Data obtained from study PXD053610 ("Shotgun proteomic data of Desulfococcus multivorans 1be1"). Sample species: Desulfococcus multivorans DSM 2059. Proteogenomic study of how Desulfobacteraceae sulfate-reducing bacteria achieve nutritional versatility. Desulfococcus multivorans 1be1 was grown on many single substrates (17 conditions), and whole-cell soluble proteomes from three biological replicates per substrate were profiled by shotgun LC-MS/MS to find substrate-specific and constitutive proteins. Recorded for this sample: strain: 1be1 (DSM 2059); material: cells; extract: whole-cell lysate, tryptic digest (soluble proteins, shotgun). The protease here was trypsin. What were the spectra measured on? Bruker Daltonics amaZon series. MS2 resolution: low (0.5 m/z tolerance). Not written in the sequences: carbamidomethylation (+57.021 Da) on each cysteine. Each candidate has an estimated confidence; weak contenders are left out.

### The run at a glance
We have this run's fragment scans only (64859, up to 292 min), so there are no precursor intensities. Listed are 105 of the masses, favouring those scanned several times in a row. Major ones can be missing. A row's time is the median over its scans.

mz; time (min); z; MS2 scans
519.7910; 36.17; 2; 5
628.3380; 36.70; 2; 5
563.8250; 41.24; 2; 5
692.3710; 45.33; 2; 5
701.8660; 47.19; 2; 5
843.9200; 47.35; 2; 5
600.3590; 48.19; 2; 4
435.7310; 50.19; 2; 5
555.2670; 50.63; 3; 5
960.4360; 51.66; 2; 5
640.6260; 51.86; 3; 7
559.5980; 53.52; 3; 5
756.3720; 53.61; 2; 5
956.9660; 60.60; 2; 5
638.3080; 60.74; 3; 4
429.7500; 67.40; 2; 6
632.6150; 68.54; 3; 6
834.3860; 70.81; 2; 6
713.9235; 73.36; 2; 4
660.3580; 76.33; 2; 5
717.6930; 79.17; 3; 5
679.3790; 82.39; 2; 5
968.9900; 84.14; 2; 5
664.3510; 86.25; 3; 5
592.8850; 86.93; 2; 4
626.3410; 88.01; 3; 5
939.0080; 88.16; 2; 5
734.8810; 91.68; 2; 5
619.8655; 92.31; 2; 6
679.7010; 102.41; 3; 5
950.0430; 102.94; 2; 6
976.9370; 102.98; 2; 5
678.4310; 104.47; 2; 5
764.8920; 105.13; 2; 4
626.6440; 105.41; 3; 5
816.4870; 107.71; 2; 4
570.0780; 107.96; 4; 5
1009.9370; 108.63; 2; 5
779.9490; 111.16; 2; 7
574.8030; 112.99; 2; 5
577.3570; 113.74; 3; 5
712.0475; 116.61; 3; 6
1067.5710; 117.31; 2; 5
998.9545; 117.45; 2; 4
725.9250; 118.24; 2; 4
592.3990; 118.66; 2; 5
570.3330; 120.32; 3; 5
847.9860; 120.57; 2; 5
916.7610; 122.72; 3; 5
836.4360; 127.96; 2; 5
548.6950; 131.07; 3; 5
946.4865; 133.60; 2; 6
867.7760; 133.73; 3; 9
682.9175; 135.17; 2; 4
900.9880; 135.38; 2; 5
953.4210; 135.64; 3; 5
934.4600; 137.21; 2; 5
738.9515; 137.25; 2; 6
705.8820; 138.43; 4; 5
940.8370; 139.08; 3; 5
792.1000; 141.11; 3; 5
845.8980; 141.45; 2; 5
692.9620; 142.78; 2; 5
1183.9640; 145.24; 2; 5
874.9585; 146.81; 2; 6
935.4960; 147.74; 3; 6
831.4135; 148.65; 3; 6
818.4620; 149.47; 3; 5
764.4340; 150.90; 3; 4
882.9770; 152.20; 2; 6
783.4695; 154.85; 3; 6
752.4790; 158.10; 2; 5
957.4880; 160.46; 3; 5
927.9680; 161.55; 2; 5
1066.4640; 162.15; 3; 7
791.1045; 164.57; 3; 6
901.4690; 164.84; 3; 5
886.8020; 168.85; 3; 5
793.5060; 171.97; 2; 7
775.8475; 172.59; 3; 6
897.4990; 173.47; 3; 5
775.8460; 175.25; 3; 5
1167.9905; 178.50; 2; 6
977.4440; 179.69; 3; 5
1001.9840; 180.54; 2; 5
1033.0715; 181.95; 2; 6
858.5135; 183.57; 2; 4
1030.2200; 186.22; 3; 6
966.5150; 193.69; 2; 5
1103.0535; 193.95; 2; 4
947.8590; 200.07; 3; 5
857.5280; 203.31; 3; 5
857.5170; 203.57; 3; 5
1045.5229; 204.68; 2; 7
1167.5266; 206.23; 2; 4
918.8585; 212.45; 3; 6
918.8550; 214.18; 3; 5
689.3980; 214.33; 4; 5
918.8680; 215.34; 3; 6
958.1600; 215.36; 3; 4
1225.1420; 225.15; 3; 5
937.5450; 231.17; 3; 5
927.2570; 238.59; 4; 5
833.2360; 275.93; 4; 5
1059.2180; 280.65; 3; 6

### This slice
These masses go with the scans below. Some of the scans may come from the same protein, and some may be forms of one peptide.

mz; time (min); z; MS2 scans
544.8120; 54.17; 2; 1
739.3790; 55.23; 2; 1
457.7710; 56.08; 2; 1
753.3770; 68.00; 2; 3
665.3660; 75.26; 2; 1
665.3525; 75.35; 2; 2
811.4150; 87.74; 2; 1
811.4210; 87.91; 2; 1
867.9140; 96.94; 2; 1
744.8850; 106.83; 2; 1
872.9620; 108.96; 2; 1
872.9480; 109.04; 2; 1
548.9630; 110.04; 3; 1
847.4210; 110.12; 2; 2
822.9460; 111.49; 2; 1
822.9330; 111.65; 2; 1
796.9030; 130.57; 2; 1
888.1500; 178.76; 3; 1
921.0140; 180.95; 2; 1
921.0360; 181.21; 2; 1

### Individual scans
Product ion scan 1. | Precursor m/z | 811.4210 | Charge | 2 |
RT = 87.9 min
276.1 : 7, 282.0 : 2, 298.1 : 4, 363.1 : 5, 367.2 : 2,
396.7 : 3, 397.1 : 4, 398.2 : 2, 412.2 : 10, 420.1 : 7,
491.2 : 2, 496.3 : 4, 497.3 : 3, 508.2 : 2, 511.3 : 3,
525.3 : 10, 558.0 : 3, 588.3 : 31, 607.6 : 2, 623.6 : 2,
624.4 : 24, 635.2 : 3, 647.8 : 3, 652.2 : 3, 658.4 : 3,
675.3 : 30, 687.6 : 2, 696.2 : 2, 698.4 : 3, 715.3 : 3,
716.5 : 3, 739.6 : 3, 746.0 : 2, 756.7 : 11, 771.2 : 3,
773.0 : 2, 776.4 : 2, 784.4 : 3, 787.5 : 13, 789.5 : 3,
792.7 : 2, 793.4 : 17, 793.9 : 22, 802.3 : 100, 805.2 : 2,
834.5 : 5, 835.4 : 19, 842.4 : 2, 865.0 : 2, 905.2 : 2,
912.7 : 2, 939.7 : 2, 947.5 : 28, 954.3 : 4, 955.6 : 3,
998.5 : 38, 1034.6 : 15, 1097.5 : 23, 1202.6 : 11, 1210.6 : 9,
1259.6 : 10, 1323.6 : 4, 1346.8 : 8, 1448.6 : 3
Fragment matches:
- 276.1: y2+ +TR
- 363.1: y3+ +S
- 491.2: y5+ +AG
- 588.3: y6+ +P
- 675.3: y7+ +S
- 835.4: y8+ +C
- 998.5: y9+ +Y
- 1097.5: y10+ +V
- 1210.6: y11+ +I
- 1323.6: y12+ +L
- 412.2: b4+
- 525.3: b5+ +I
- 624.4: b6+ +V
- 787.5: b7+ +Y
- 947.5: b8+ +C
- 1034.6: b9+ +S
- 1202.6: b11+ +PA
- 1259.6: b12+ +G
- 1346.8: b13+ +S
- 282.0: b3-NH3+
- 802.3: precursor-H2O++
Ranked matches:
- VQALIVYCSPAGSTR (0.99)
From: 4Fe-4S ferredoxin, iron-sulpur binding domain-containing protein (dsmv_2420, S7TSR3)

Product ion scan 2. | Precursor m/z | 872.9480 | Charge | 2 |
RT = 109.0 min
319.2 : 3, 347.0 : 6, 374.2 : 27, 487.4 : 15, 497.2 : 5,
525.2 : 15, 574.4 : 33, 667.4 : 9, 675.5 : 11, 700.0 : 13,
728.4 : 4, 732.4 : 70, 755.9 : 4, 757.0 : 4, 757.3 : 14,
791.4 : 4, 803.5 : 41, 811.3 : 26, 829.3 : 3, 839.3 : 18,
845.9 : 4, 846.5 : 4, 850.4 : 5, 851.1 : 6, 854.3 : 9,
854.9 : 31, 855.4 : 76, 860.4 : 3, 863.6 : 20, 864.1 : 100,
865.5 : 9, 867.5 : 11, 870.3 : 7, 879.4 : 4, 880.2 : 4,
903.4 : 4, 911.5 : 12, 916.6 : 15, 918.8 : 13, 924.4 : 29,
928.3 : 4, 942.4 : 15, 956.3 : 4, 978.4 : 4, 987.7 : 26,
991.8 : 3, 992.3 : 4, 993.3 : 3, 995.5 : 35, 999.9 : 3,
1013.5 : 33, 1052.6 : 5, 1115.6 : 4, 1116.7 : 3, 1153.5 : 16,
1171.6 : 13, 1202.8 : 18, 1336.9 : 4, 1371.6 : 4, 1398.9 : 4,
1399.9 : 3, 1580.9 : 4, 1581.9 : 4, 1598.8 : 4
Fragment matches:
- 374.2: y3+ +NLK
- 487.4: y4+ +I
- 574.4: y5+ +S
- 675.5: y6+ +T
- 732.4: y7+ +G
- 803.5: y8+ +A
- 916.6: y9+ +L
- 987.7: y10+ +A
- 1115.6: y11+ +Q
- 1202.8: y12+ +S
- 1398.9: y14+ +PV
- 700.0: y14++
- 347.0: b3+ +EGC
- 829.3: b8+
- 942.4: b9+ +L
- 1013.5: b10+ +A
- 1171.6: b12+ +GT
- 1371.6: b14+ +SI
- 1598.8: b16+ +NL
- 525.2: b5-H2O+
- 811.3: b8-H2O+
- 924.4: b9-H2O+
- 995.5: b10-H2O+
- 1052.6: b11-H2O+
- 1153.5: b12-H2O+
- 1580.9: b16-H2O+
- 319.2: a3+
- 864.1: precursor-H2O++
- 1116.7: y11+ M+1
- 1399.9: y14+ M+1
Ranked matches:
- EGCPVSQALAGTSINLK (0.99)
From: Peroxiredoxin, OsmC subfamily (dsmv_1643, S7TZK9)

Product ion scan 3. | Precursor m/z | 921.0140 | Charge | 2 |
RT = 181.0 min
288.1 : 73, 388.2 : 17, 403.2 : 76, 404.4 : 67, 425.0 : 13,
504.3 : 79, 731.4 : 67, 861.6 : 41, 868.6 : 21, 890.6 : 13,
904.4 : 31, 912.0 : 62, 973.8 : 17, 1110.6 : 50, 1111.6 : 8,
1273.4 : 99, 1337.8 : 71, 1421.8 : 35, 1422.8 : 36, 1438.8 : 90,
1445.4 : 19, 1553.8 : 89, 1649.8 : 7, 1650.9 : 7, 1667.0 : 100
Fragment matches:
- 288.1: y2+ +IR
- 403.2: y3+ +D
- 504.3: y4+ +T
- 731.4: y6+ +NL
- 973.8: y8+ +LE
- 425.0: b4+
- 868.6: b8+
- 1110.6: b10+ +LE
- 1337.8: b12+ +NL
- 1438.8: b13+ +T
- 1553.8: b14+ +D
- 1667.0: b15+ +I
- 1421.8: b13-NH3+
- 1649.8: b15-NH3+
- 912.0: precursor-H2O++
- 1111.6: b10+ M+1
- 1422.8: b13-NH3+ M+1
- 1650.9: b15-NH3+ M+1
Ranked matches:
- VLVINSELLENLTDIR (0.90)
From: Benzoate-CoA ligase family (dsmv_3729, S7VKC0)

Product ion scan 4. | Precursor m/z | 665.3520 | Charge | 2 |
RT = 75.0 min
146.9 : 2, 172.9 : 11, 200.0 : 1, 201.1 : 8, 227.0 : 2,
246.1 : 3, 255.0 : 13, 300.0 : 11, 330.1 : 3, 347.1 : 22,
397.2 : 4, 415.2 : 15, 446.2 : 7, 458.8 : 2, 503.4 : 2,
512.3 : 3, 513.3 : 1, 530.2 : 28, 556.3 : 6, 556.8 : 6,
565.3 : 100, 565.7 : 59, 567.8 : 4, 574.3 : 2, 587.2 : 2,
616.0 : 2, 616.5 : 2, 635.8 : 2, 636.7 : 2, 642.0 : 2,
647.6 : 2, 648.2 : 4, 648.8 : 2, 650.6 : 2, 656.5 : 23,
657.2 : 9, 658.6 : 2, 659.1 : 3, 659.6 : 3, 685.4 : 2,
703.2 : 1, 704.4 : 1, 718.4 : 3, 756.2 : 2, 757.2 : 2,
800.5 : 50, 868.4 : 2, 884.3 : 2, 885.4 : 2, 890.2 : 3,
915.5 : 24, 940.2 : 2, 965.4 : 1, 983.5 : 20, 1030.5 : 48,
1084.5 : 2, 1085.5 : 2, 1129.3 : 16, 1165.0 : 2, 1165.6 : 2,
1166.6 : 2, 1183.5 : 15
Fragment matches:
- 246.1: y2+ +VK
- 347.1: y3+ +T
- 446.2: y4+ +V
- 574.3: y5+ +Q
- 800.5: y7+ +PE
- 915.5: y8+ +D
- 1030.5: y9+ +D
- 1129.3: y10+ +V
- 565.3: y10++
- 201.1: b2+ +SL
- 300.0: b3+ +V
- 415.2: b4+ +D
- 530.2: b5+ +D
- 884.3: b8+ +PEQ
- 983.5: b9+ +V
- 1084.5: b10+ +T
- 1183.5: b11+ +V
- 330.1: y3-NH3+
- 397.2: b4-H2O+
- 512.3: b5-H2O+
- 965.4: b9-H2O+
- 1165.6: b11-H2O+
- 656.5: precursor-H2O++
- 513.3: b5-H2O+ M+1
Ranked matches:
- SLVDDPEQVTVK (0.99)
From: RNA-binding protein KhpA (khpA, S7TDB5)

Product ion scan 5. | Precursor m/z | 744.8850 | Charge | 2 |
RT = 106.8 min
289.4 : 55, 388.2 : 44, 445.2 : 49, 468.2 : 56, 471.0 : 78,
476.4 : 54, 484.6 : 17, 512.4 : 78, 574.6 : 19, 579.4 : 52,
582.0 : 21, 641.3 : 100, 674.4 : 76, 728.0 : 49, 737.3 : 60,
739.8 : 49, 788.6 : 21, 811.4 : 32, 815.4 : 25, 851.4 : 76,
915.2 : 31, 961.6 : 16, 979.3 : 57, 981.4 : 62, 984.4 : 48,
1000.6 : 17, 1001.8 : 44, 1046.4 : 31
Fragment matches:
- 388.2: y3+ +VNR
- 445.2: y4+ +G
- 574.6: y5+ +E
- 815.4: y7+ +IQ
- 1000.6: y9+ +GQ
- 674.4: b6+
Ranked matches:
- (pyro)-QLTYGQIQEGVNR (0.99)
From: Benzoate-CoA ligase family (dsmv_3729, S7VKC0)

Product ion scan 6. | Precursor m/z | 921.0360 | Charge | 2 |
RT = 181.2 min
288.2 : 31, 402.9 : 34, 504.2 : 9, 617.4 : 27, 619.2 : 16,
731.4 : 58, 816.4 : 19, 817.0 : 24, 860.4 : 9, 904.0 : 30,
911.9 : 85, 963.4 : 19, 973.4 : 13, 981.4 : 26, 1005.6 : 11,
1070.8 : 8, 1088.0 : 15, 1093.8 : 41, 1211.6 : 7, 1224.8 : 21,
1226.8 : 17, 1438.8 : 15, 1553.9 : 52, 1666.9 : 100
Same precursor as scan 3 and at about the same time. Recurring here: scan 3's b13+, b14+, b15+, y2+, y4+, y6+ and y8+.
Fragment matches:
- 288.2: y2+ +IR
- 504.2: y4+ +TD
- 617.4: y5+ +L
- 731.4: y6+ +N
- 860.4: y7+ +E
- 973.4: y8+ +L
- 981.4: b9+
- 1224.8: b11+ +EN
- 1438.8: b13+ +LT
- 1553.9: b14+ +D
- 1666.9: b15+ +I
- 911.9: precursor-H2O++
Ranked matches:
- VLVINSELLENLTDIR (0.99)
From: Benzoate-CoA ligase family (dsmv_3729, S7VKC0)

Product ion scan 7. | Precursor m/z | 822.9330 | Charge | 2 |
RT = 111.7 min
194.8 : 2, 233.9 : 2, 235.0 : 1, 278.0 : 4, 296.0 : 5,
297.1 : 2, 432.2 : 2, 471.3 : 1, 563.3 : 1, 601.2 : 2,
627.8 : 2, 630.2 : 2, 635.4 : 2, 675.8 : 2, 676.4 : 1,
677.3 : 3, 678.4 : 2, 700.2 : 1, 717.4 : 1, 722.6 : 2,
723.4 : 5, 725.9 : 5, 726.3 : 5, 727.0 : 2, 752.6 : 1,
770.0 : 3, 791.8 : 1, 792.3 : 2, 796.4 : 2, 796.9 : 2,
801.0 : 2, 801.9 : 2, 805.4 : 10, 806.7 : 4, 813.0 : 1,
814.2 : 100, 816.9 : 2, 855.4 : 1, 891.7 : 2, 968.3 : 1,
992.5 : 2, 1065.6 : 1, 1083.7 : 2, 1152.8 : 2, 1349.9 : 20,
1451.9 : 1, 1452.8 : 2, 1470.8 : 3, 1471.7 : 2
Fragment matches:
- 677.3: y6+
- 1349.9: y12+
- 725.9: y13++ +T
- 296.0: b3+ +GHT
- 1470.8: b14+
- 278.0: b3-H2O+
- 635.4: b6-H2O+
- 814.2: precursor-H2O++
- 678.4: y6+ M+1
- 1471.7: b14+ M+1
Ranked matches:
- GHTPFLTTLNMGTVR (0.99)
From: ATP synthase epsilon chain (atpC, S7TPA8)

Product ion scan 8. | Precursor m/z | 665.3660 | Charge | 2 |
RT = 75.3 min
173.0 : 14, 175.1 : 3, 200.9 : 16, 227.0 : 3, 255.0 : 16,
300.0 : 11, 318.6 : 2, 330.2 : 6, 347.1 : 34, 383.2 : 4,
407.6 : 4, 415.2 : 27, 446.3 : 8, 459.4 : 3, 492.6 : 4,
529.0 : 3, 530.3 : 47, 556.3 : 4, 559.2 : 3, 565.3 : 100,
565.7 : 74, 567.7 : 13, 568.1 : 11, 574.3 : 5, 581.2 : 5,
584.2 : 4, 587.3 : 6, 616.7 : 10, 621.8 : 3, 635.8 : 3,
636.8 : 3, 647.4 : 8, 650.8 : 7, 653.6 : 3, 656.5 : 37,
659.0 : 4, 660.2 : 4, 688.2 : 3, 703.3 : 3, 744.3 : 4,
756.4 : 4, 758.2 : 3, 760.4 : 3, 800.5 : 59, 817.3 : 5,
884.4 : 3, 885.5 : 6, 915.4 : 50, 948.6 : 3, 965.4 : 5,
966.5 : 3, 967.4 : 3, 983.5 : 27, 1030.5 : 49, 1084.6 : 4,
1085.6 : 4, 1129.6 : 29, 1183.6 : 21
Same precursor as scan 4 and at about the same time. The peaks in common include that scan's y3+, y4+, y5+, y7+, y8+, y9+, y10+ and y10++.
Fragment matches:
- 347.1: y3+ +TVK
- 446.3: y4+ +V
- 574.3: y5+ +Q
- 703.3: y6+ +E
- 800.5: y7+ +P
- 915.4: y8+ +D
- 1030.5: y9+ +D
- 1129.6: y10+ +V
- 565.3: y10++
- 621.8: y11++ +L
- 300.0: b3+ +SLV
- 415.2: b4+ +D
- 530.3: b5+ +D
- 756.4: b7+ +PE
- 884.4: b8+ +Q
- 983.5: b9+ +V
- 1084.6: b10+ +T
- 1183.6: b11+ +V
- 330.2: y3-NH3+
- 965.4: b9-H2O+
- 656.5: precursor-H2O++
Ranked matches:
- SLVDDPEQVTVK (0.99)
From: RNA-binding protein KhpA (khpA, S7TDB5)

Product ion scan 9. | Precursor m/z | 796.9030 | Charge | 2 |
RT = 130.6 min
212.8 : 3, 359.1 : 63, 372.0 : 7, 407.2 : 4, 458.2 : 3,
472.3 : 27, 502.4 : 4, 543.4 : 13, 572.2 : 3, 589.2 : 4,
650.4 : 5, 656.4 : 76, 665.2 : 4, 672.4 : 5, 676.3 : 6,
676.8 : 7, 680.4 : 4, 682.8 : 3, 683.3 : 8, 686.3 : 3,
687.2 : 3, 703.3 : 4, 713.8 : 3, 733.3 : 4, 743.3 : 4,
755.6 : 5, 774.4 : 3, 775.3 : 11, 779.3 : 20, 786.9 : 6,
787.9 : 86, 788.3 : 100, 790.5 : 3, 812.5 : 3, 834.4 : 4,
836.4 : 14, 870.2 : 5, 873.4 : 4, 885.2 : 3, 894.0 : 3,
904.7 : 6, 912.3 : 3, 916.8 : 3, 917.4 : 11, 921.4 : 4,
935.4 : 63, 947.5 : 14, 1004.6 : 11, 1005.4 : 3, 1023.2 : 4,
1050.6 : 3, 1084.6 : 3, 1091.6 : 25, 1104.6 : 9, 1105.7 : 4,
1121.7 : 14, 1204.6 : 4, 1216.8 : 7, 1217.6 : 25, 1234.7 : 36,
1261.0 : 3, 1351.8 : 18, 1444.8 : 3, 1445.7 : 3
Fragment matches:
- 359.1: y3+ +PDK
- 472.3: y4+ +L
- 543.4: y5+ +A
- 672.4: y6+ +E
- 743.3: y7+ +A
- 947.5: y9+ +GF
- 1004.6: y10+ +G
- 1091.6: y11+ +S
- 1204.6: y12+ +I
- 1351.8: y13+ +F
- 502.4: b4+
- 703.3: b7+ +SGG
- 921.4: b9+ +FA
- 1050.6: b10+ +E
- 1121.7: b11+ +A
- 1234.7: b12+ +L
- 873.4: y8-NH3+
- 572.2: b5-NH3+
- 686.3: b7-NH3+
- 1104.6: b11-NH3+
- 1216.8: b12-H2O+
- 1217.6: b12-NH3+
- 788.3: precursor-H2O++
- 1005.4: y10+ M+1
- 1105.7: b11-NH3+ M+1
Ranked matches:
- QIFISGGFAEALPDK (0.99)
From: ATP synthase epsilon chain (atpC, S7TPA8)

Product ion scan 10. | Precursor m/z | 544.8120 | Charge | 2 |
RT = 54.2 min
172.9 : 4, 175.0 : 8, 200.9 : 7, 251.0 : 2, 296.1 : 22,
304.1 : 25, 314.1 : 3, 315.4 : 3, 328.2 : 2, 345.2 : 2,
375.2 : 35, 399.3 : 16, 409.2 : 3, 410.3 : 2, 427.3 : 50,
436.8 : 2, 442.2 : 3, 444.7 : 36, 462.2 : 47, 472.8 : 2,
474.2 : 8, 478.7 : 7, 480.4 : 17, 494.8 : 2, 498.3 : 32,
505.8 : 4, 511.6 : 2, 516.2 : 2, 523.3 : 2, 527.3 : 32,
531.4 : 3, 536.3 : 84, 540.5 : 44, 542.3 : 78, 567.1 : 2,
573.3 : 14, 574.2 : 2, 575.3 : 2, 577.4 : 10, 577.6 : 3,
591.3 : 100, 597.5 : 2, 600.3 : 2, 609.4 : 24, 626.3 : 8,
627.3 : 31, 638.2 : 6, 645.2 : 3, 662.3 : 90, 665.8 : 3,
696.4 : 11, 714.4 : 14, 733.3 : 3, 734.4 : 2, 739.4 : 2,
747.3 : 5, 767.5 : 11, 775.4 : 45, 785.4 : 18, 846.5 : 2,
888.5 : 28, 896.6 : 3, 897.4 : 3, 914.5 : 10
Fragment matches:
- 175.0: y1+ +R
- 304.1: y2+ +E
- 375.2: y3+ +A
- 462.2: y4+ +S
- 591.3: y5+ +E
- 662.3: y6+ +A
- 775.4: y7+ +L
- 888.5: y8+ +I
- 444.7: y8++
- 314.1: b3+ +VTI
- 427.3: b4+ +L
- 498.3: b5+ +A
- 627.3: b6+ +E
- 714.4: b7+ +S
- 785.4: b8+ +A
- 914.5: b9+ +E
- 573.3: y5-H2O+
- 645.2: y6-NH3+
- 409.2: b4-H2O+
- 480.4: b5-H2O+
- 609.4: b6-H2O+
- 696.4: b7-H2O+
- 767.5: b8-H2O+
- 399.3: a4+
- 296.1: b3-H2O+ or y5++
Ranked matches:
- VTILAESAER (0.99)
From: ATP synthase epsilon chain (atpC, S7TPA8)

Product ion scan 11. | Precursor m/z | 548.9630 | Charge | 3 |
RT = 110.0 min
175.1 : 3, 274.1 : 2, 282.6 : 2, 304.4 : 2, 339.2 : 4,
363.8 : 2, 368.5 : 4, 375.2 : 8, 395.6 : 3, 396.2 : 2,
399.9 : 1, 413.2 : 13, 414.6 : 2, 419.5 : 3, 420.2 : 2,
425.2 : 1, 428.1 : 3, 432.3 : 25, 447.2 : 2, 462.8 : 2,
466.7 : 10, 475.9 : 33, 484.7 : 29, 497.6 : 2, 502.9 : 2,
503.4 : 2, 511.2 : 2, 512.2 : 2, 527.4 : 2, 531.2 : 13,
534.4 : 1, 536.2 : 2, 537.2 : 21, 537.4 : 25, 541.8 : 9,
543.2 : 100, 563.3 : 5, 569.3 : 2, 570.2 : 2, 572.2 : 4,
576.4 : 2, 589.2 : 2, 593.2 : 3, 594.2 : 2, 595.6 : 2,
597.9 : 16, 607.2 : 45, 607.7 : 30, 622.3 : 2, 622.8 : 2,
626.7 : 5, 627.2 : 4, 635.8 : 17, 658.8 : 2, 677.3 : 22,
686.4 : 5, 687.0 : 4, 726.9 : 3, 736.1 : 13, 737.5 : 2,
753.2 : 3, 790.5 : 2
Fragment matches:
- 175.1: y1+ +R
- 274.1: y2+ +V
- 375.2: y3+ +T
- 432.3: y4+ +G
- 563.3: y5+ +M
- 677.3: y6+ +N
- 339.2: y6++
- 790.5: y7+ +L
- 428.1: b8++
- 484.7: b9++ +L
- 541.8: b10++ +N
- 607.2: b11++ +M
- 635.8: b12++ +G
- 686.4: b13++ +T
- 736.1: b14++ +V
- 475.9: b9-H2O++
- 543.2: precursor-H2O+++
Ranked matches:
- GHTPFLTTLNMGTVR (0.99)
From: ATP synthase epsilon chain (atpC, S7TPA8)

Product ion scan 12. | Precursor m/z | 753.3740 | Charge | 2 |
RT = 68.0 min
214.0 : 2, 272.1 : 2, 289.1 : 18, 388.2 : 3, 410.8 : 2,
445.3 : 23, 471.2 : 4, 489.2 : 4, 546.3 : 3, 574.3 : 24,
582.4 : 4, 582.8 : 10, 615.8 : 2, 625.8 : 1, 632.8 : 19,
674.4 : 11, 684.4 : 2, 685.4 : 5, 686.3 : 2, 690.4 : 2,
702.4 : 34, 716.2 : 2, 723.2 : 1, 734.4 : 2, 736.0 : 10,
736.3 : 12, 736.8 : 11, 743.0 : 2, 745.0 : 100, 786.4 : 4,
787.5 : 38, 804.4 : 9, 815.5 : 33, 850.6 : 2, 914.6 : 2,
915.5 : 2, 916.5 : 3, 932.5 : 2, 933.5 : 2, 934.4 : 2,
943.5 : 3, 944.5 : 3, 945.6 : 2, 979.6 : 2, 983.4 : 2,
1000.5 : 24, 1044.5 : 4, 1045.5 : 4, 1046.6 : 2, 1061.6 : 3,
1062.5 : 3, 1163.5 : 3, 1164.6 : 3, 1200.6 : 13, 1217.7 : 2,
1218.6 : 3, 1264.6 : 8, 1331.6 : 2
Relative to scan 5, this peptide measures about 16.98 Da heavier. The peaks in common include scan 5's y3+, y4+, y5+, y7+ and y9+.
Fragment matches:
- 289.1: y2+ +NR
- 388.2: y3+ +V
- 445.3: y4+ +G
- 574.3: y5+ +E
- 702.4: y6+ +Q
- 815.5: y7+ +I
- 943.5: y8+ +Q
- 1000.5: y9+ +G
- 1163.5: y10+ +Y
- 582.8: y10++
- 1264.6: y11+ +T
- 632.8: y11++
- 804.4: b7+
- 932.5: b8+ +Q
- 1061.6: b9+ +E
- 1217.7: b11+ +GV
- 684.4: y6-H2O+
- 685.4: y6-NH3+
- 489.2: b4-NH3+
- 546.3: b5-NH3+
- 674.4: b6-NH3+
- 786.4: b7-H2O+
- 787.5: b7-NH3+
- 915.5: b8-NH3+
- 1044.5: b9-NH3+
- 1200.6: b11-NH3+
- 686.3: y6-NH3+ M+1
- 1164.6: y10+ M+1
Ranked matches:
- QLTYGQIQEGVNR (0.99)
From: Benzoate-CoA ligase family (dsmv_3729, S7VKC0)

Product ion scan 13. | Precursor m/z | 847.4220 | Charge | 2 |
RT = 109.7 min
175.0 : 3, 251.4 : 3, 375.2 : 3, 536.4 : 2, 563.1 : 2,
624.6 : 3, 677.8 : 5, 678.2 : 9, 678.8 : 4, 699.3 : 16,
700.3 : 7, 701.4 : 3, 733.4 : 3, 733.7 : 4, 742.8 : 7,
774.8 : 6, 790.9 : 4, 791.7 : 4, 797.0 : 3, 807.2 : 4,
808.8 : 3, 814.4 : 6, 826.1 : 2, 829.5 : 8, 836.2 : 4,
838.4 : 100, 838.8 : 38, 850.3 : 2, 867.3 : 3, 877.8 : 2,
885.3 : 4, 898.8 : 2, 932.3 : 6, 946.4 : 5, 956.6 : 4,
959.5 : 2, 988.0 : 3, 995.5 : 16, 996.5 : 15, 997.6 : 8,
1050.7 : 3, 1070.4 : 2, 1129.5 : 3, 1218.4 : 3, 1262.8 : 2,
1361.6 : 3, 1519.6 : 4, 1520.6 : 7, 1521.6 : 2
Fragment matches:
- 175.0: y1+ +R
- 699.3: y5+
- 814.4: y6+ +D
- 885.3: y7+ +A
- 956.6: y8+ +A
- 1070.4: y9+ +N
- 678.2: y11++ +HF
- 790.9: y13++ +PE
- 995.5: b9+
- 1519.6: b13+
- 867.3: y7-H2O+
- 838.4: precursor-H2O++
- 700.3: y5+ M+1
Ranked matches:
- LPEHFNAADYFVDR (0.99)
From: Benzoate-CoA ligase family (dsmv_3729, S7VKC0)

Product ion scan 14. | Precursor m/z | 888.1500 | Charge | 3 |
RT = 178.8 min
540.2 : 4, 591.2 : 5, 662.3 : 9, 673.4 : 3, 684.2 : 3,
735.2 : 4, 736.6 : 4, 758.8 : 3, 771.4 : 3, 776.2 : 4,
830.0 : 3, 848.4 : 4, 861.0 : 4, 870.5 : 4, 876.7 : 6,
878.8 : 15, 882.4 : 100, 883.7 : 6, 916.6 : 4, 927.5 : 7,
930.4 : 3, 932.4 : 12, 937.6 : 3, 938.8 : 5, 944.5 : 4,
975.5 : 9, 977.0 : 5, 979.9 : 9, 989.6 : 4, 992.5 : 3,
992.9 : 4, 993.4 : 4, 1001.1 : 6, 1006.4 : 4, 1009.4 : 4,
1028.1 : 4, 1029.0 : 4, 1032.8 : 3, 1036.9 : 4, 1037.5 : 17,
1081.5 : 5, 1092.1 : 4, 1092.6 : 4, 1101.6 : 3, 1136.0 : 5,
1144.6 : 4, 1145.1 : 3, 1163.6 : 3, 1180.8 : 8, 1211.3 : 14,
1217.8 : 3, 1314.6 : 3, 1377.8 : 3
Fragment matches:
- 591.2: y5+
- 662.3: y6+ +A
- 989.6: y9+ +TIL
- 771.4: y14++
- 1037.5: y20++
- 1211.3: y23++ +FIS
- 944.5: b18++
- 1144.6: b22++
- 870.5: y8-H2O+
- 882.4: precursor-H2O+++
Ranked matches:
- QIFISGGFAEALPDKVTILAESAER (0.90)
From: ATP synthase epsilon chain (atpC, S7TPA8)

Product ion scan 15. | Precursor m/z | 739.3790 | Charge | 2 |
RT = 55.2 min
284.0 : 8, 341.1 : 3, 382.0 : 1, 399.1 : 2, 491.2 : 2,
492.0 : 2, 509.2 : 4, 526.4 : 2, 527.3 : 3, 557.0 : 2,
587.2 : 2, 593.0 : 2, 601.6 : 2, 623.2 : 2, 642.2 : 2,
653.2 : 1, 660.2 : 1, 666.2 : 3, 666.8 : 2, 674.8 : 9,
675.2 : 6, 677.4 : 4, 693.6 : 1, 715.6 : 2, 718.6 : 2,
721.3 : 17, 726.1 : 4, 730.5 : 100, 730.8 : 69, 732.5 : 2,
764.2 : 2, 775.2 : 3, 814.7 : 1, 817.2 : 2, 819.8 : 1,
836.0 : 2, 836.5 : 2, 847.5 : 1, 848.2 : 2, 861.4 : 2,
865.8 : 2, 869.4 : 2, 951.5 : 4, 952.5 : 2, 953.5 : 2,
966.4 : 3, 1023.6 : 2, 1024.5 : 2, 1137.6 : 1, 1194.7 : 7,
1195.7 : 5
Fragment matches: nothing assigned
Ranked matches: not identified

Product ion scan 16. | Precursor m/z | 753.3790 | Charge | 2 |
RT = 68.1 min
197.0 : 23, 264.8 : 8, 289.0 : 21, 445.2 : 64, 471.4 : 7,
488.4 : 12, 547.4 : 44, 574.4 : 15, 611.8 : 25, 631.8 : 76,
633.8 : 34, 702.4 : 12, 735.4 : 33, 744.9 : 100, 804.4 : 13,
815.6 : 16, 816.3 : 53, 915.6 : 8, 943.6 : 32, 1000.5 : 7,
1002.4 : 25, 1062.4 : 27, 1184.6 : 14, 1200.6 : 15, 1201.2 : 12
The same precursor as scan 12 and at about the same time. Recurring here: that scan's b7+, y2+, y4+, y5+, y6+, y7+, y8+ and y9+.
Fragment matches:
- 289.0: y2+ +NR
- 445.2: y4+ +GV
- 574.4: y5+ +E
- 702.4: y6+ +Q
- 815.6: y7+ +I
- 943.6: y8+ +Q
- 1000.5: y9+ +G
- 804.4: b7+
- 488.4: b4-H2O+
- 915.6: b8-NH3+
- 1200.6: b11-NH3+
- 744.9: precursor-H2O++
Ranked matches:
- QLTYGQIQEGVNR (0.99)
From: Benzoate-CoA ligase family (dsmv_3729, S7VKC0)

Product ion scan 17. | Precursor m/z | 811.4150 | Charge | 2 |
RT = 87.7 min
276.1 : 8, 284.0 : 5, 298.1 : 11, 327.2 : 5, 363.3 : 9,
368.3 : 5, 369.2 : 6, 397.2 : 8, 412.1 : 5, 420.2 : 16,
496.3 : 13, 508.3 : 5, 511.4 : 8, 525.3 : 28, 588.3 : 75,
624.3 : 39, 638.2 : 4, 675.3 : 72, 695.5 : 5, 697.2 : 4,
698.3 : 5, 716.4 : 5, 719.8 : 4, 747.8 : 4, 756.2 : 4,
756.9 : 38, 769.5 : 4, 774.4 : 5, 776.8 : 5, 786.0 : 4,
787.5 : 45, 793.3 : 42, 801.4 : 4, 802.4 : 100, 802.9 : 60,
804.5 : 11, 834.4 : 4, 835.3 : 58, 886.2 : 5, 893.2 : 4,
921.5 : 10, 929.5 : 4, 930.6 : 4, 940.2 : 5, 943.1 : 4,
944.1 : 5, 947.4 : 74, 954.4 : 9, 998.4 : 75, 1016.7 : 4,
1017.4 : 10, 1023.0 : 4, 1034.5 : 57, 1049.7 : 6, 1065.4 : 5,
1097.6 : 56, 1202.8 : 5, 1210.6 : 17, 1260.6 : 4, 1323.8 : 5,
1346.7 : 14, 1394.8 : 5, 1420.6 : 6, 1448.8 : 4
Same precursor as scan 1 and at about the same time. Shared peaks include that scan's y2+, y3+, y6+, y7+, y8+, y9+, y10+ and y11+.
Fragment matches:
- 276.1: y2+ +TR
- 363.3: y3+ +S
- 420.2: y4+ +G
- 588.3: y6+ +PA
- 675.3: y7+ +S
- 835.3: y8+ +C
- 998.4: y9+ +Y
- 1097.6: y10+ +V
- 1210.6: y11+ +I
- 1394.8: y13+ +AL
- 412.1: b4+
- 525.3: b5+ +I
- 624.3: b6+ +V
- 787.5: b7+ +Y
- 947.4: b8+ +C
- 1034.5: b9+ +S
- 1346.7: b13+
- 508.3: b5-NH3+
- 769.5: b7-H2O+
- 929.5: b8-H2O+
- 930.6: b8-NH3+
- 1017.4: b9-NH3+
- 802.4: precursor-H2O++
Ranked matches:
- VQALIVYCSPAGSTR (0.99)
From: 4Fe-4S ferredoxin, iron-sulpur binding domain-containing protein (dsmv_2420, S7TSR3)

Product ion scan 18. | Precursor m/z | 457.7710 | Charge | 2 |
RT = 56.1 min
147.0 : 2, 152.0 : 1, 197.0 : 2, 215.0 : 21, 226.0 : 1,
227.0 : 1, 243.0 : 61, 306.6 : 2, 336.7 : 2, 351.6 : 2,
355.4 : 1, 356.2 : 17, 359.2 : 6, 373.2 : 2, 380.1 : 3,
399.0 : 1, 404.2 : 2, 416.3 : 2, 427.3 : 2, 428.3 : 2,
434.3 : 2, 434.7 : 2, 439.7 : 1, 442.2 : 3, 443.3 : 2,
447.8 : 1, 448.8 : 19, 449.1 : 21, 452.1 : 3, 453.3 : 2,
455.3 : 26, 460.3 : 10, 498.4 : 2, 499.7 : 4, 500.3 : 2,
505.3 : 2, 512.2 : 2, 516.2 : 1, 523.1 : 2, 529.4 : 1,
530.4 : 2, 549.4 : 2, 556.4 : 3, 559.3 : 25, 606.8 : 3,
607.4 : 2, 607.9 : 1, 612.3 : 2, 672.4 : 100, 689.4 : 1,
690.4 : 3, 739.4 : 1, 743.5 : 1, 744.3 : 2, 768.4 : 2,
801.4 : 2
Fragment matches:
- 147.0: y1+ +K
- 359.2: y3+ +PD
- 460.3: y4+ +T
- 559.3: y5+ +V
- 672.4: y6+ +I
- 801.4: y7+ +E
- 243.0: b2+ +LE
- 356.2: b3+ +I
- 455.3: b4+ +V
- 556.4: b5+ +T
- 442.2: y4-H2O+
- 215.0: a2+
- 427.3: a4+
- 448.8: precursor-H2O++
Ranked matches:
- LEIVTPDK (0.99)
From: ATP synthase epsilon chain (atpC, S7TPA8)

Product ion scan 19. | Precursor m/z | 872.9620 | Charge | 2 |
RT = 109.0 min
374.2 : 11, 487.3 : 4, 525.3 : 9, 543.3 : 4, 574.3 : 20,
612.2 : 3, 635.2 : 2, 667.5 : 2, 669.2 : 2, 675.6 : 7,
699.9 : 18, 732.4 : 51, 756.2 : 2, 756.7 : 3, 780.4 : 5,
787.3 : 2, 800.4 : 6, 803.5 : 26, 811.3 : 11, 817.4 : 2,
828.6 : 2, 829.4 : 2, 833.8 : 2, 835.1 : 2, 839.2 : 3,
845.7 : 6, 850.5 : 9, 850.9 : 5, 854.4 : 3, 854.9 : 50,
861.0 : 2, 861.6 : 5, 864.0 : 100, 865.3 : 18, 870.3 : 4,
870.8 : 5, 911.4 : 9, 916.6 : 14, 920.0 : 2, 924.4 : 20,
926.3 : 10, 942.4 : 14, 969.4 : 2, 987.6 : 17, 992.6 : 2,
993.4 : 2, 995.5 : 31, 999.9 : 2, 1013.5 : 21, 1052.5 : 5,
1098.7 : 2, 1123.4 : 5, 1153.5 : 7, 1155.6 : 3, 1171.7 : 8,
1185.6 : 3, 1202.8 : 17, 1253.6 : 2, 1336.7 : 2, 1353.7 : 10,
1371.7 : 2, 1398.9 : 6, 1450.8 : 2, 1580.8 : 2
The same precursor as scan 2 and at about the same time. The peaks in common include scan 2's y6+, y7+, y8+, y9+, y10+, y12+, y14+ and y14++.
Fragment matches:
- 374.2: y3+ +NLK
- 487.3: y4+ +I
- 574.3: y5+ +S
- 675.6: y6+ +T
- 732.4: y7+ +G
- 803.5: y8+ +A
- 916.6: y9+ +L
- 987.6: y10+ +A
- 1202.8: y12+ +SQ
- 1398.9: y14+ +PV
- 699.9: y14++
- 543.3: b5+
- 829.4: b8+ +SQA
- 942.4: b9+ +L
- 1013.5: b10+ +A
- 1171.7: b12+ +GT
- 1371.7: b14+ +SI
- 1098.7: y11-NH3+
- 1185.6: y12-NH3+
- 525.3: b5-H2O+
- 612.2: b6-H2O+
- 811.3: b8-H2O+
- 924.4: b9-H2O+
- 995.5: b10-H2O+
- 1052.5: b11-H2O+
- 1153.5: b12-H2O+
- 1353.7: b14-H2O+
- 1580.8: b16-H2O+
- 864.0: precursor-H2O++
Ranked matches:
- EGCPVSQALAGTSINLK (0.99)
From: Peroxiredoxin, OsmC subfamily (dsmv_1643, S7TZK9)

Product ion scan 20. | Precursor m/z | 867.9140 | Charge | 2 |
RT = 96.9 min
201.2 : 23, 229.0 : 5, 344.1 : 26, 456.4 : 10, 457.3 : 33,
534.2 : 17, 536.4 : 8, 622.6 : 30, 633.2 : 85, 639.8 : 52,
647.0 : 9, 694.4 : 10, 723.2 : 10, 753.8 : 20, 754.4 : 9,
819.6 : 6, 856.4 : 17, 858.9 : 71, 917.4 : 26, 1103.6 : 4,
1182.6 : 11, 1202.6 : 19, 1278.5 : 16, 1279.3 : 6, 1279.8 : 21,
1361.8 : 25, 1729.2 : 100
Fragment matches:
- 534.2: y6+
- 633.2: y7+ +V
- 1278.5: y13+
- 639.8: y13++
- 753.8: y15++ +DI
- 229.0: b2+ +DL
- 344.1: b3+ +D
- 457.3: b4+ +I
- 536.4: b5-H2O+
- 201.2: a2+
- 858.9: precursor-H2O++
- 1279.3: y13+ M+1
Ranked matches:
- DLDIPCTTADVGTSGGR (0.90)
From: 4Fe-4S ferredoxin, iron-sulpur binding domain-containing protein (dsmv_2420, S7TSR3)

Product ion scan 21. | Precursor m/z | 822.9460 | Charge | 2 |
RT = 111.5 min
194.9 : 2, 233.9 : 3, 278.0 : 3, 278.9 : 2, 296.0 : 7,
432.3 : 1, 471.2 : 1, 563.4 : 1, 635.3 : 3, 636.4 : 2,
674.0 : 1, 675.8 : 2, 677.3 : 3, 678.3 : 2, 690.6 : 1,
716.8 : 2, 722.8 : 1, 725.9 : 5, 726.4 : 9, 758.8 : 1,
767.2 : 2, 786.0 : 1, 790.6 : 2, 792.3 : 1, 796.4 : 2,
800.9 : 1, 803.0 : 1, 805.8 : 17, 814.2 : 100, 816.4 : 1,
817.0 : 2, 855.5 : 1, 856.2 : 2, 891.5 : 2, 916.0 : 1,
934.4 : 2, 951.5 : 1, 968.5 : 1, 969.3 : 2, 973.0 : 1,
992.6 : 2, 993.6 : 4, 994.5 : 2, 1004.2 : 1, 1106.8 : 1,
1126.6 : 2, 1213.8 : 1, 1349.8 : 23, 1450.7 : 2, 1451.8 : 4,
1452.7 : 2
The same precursor as scan 7 and at about the same time. Shared peaks include that scan's b3+, y6+, y12+ and y13++.
Fragment matches:
- 677.3: y6+
- 790.6: y7+ +L
- 891.5: y8+ +T
- 992.6: y9+ +T
- 1349.8: y12+ +PFL
- 675.8: y12++
- 1450.7: y13+ +T
- 725.9: y13++
- 296.0: b3+ +GHT
- 855.5: b8+
- 968.5: b9+ +L
- 716.8: y13-H2O++
- 635.3: b6-H2O+
- 814.2: precursor-H2O++
- 678.3: y6+ M+1
Ranked matches:
- GHTPFLTTLNMGTVR (0.99)
From: ATP synthase epsilon chain (atpC, S7TPA8)

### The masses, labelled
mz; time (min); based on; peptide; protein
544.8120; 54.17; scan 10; VTILAESAER; atpC
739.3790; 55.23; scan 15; unassigned; -
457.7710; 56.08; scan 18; LEIVTPDK; atpC
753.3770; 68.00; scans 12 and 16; QLTYGQIQEGVNR; Benzoate-CoA ligase family (S7VKC0)
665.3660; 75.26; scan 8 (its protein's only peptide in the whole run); SLVDDPEQVTVK; khpA (rests on one peptide)
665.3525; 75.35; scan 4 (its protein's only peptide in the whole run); SLVDDPEQVTVK; khpA (rests on one peptide)
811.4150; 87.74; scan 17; VQALIVYCSPAGSTR; 4Fe-4S ferredoxin, iron-sulpur binding domain-containing protein (S7TSR3)
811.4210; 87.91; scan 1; VQALIVYCSPAGSTR; 4Fe-4S ferredoxin, iron-sulpur binding domain-containing protein (S7TSR3)
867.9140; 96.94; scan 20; DLDIPCTTADVGTSGGR; 4Fe-4S ferredoxin, iron-sulpur binding domain-containing protein (S7TSR3)
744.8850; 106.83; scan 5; (pyro)-QLTYGQIQEGVNR; Benzoate-CoA ligase family (S7VKC0)
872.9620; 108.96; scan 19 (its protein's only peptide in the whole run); EGCPVSQALAGTSINLK; Peroxiredoxin, OsmC subfamily (S7TZK9) (rests on one peptide)
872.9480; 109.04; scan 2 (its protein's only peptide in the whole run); EGCPVSQALAGTSINLK; Peroxiredoxin, OsmC subfamily (S7TZK9) (rests on one peptide)
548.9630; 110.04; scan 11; GHTPFLTTLNMGTVR; atpC
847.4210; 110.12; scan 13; LPEHFNAADYFVDR; Benzoate-CoA ligase family (S7VKC0)
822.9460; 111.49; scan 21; GHTPFLTTLNMGTVR; atpC
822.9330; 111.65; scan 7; GHTPFLTTLNMGTVR; atpC
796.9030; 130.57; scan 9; QIFISGGFAEALPDK; atpC
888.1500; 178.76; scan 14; QIFISGGFAEALPDKVTILAESAER; atpC
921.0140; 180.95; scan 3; VLVINSELLENLTDIR; Benzoate-CoA ligase family (S7VKC0)
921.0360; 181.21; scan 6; VLVINSELLENLTDIR; Benzoate-CoA ligase family (S7VKC0)

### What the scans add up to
- Scans 1, 17 and 20: 2 peptides of 4Fe-4S ferredoxin, iron-sulpur binding domain-containing protein (dsmv_2420, S7TSR3). These scans cover residues 2-16 and 28-44 of its 280 residues.
- Scans 3, 5, 6, 12, 13 and 16: 3 peptides of Benzoate-CoA ligase family (dsmv_3729, S7VKC0). These scans cover residues 7-20, 38-50 and 113-128 of its 516 residues.
- Scans 7, 9, 10, 11, 14, 18 and 21: 5 peptides of ATP synthase epsilon chain (atpC, S7TPA8). These scans cover residues 7-14, 38-52 and 62-86 of its 138 residues.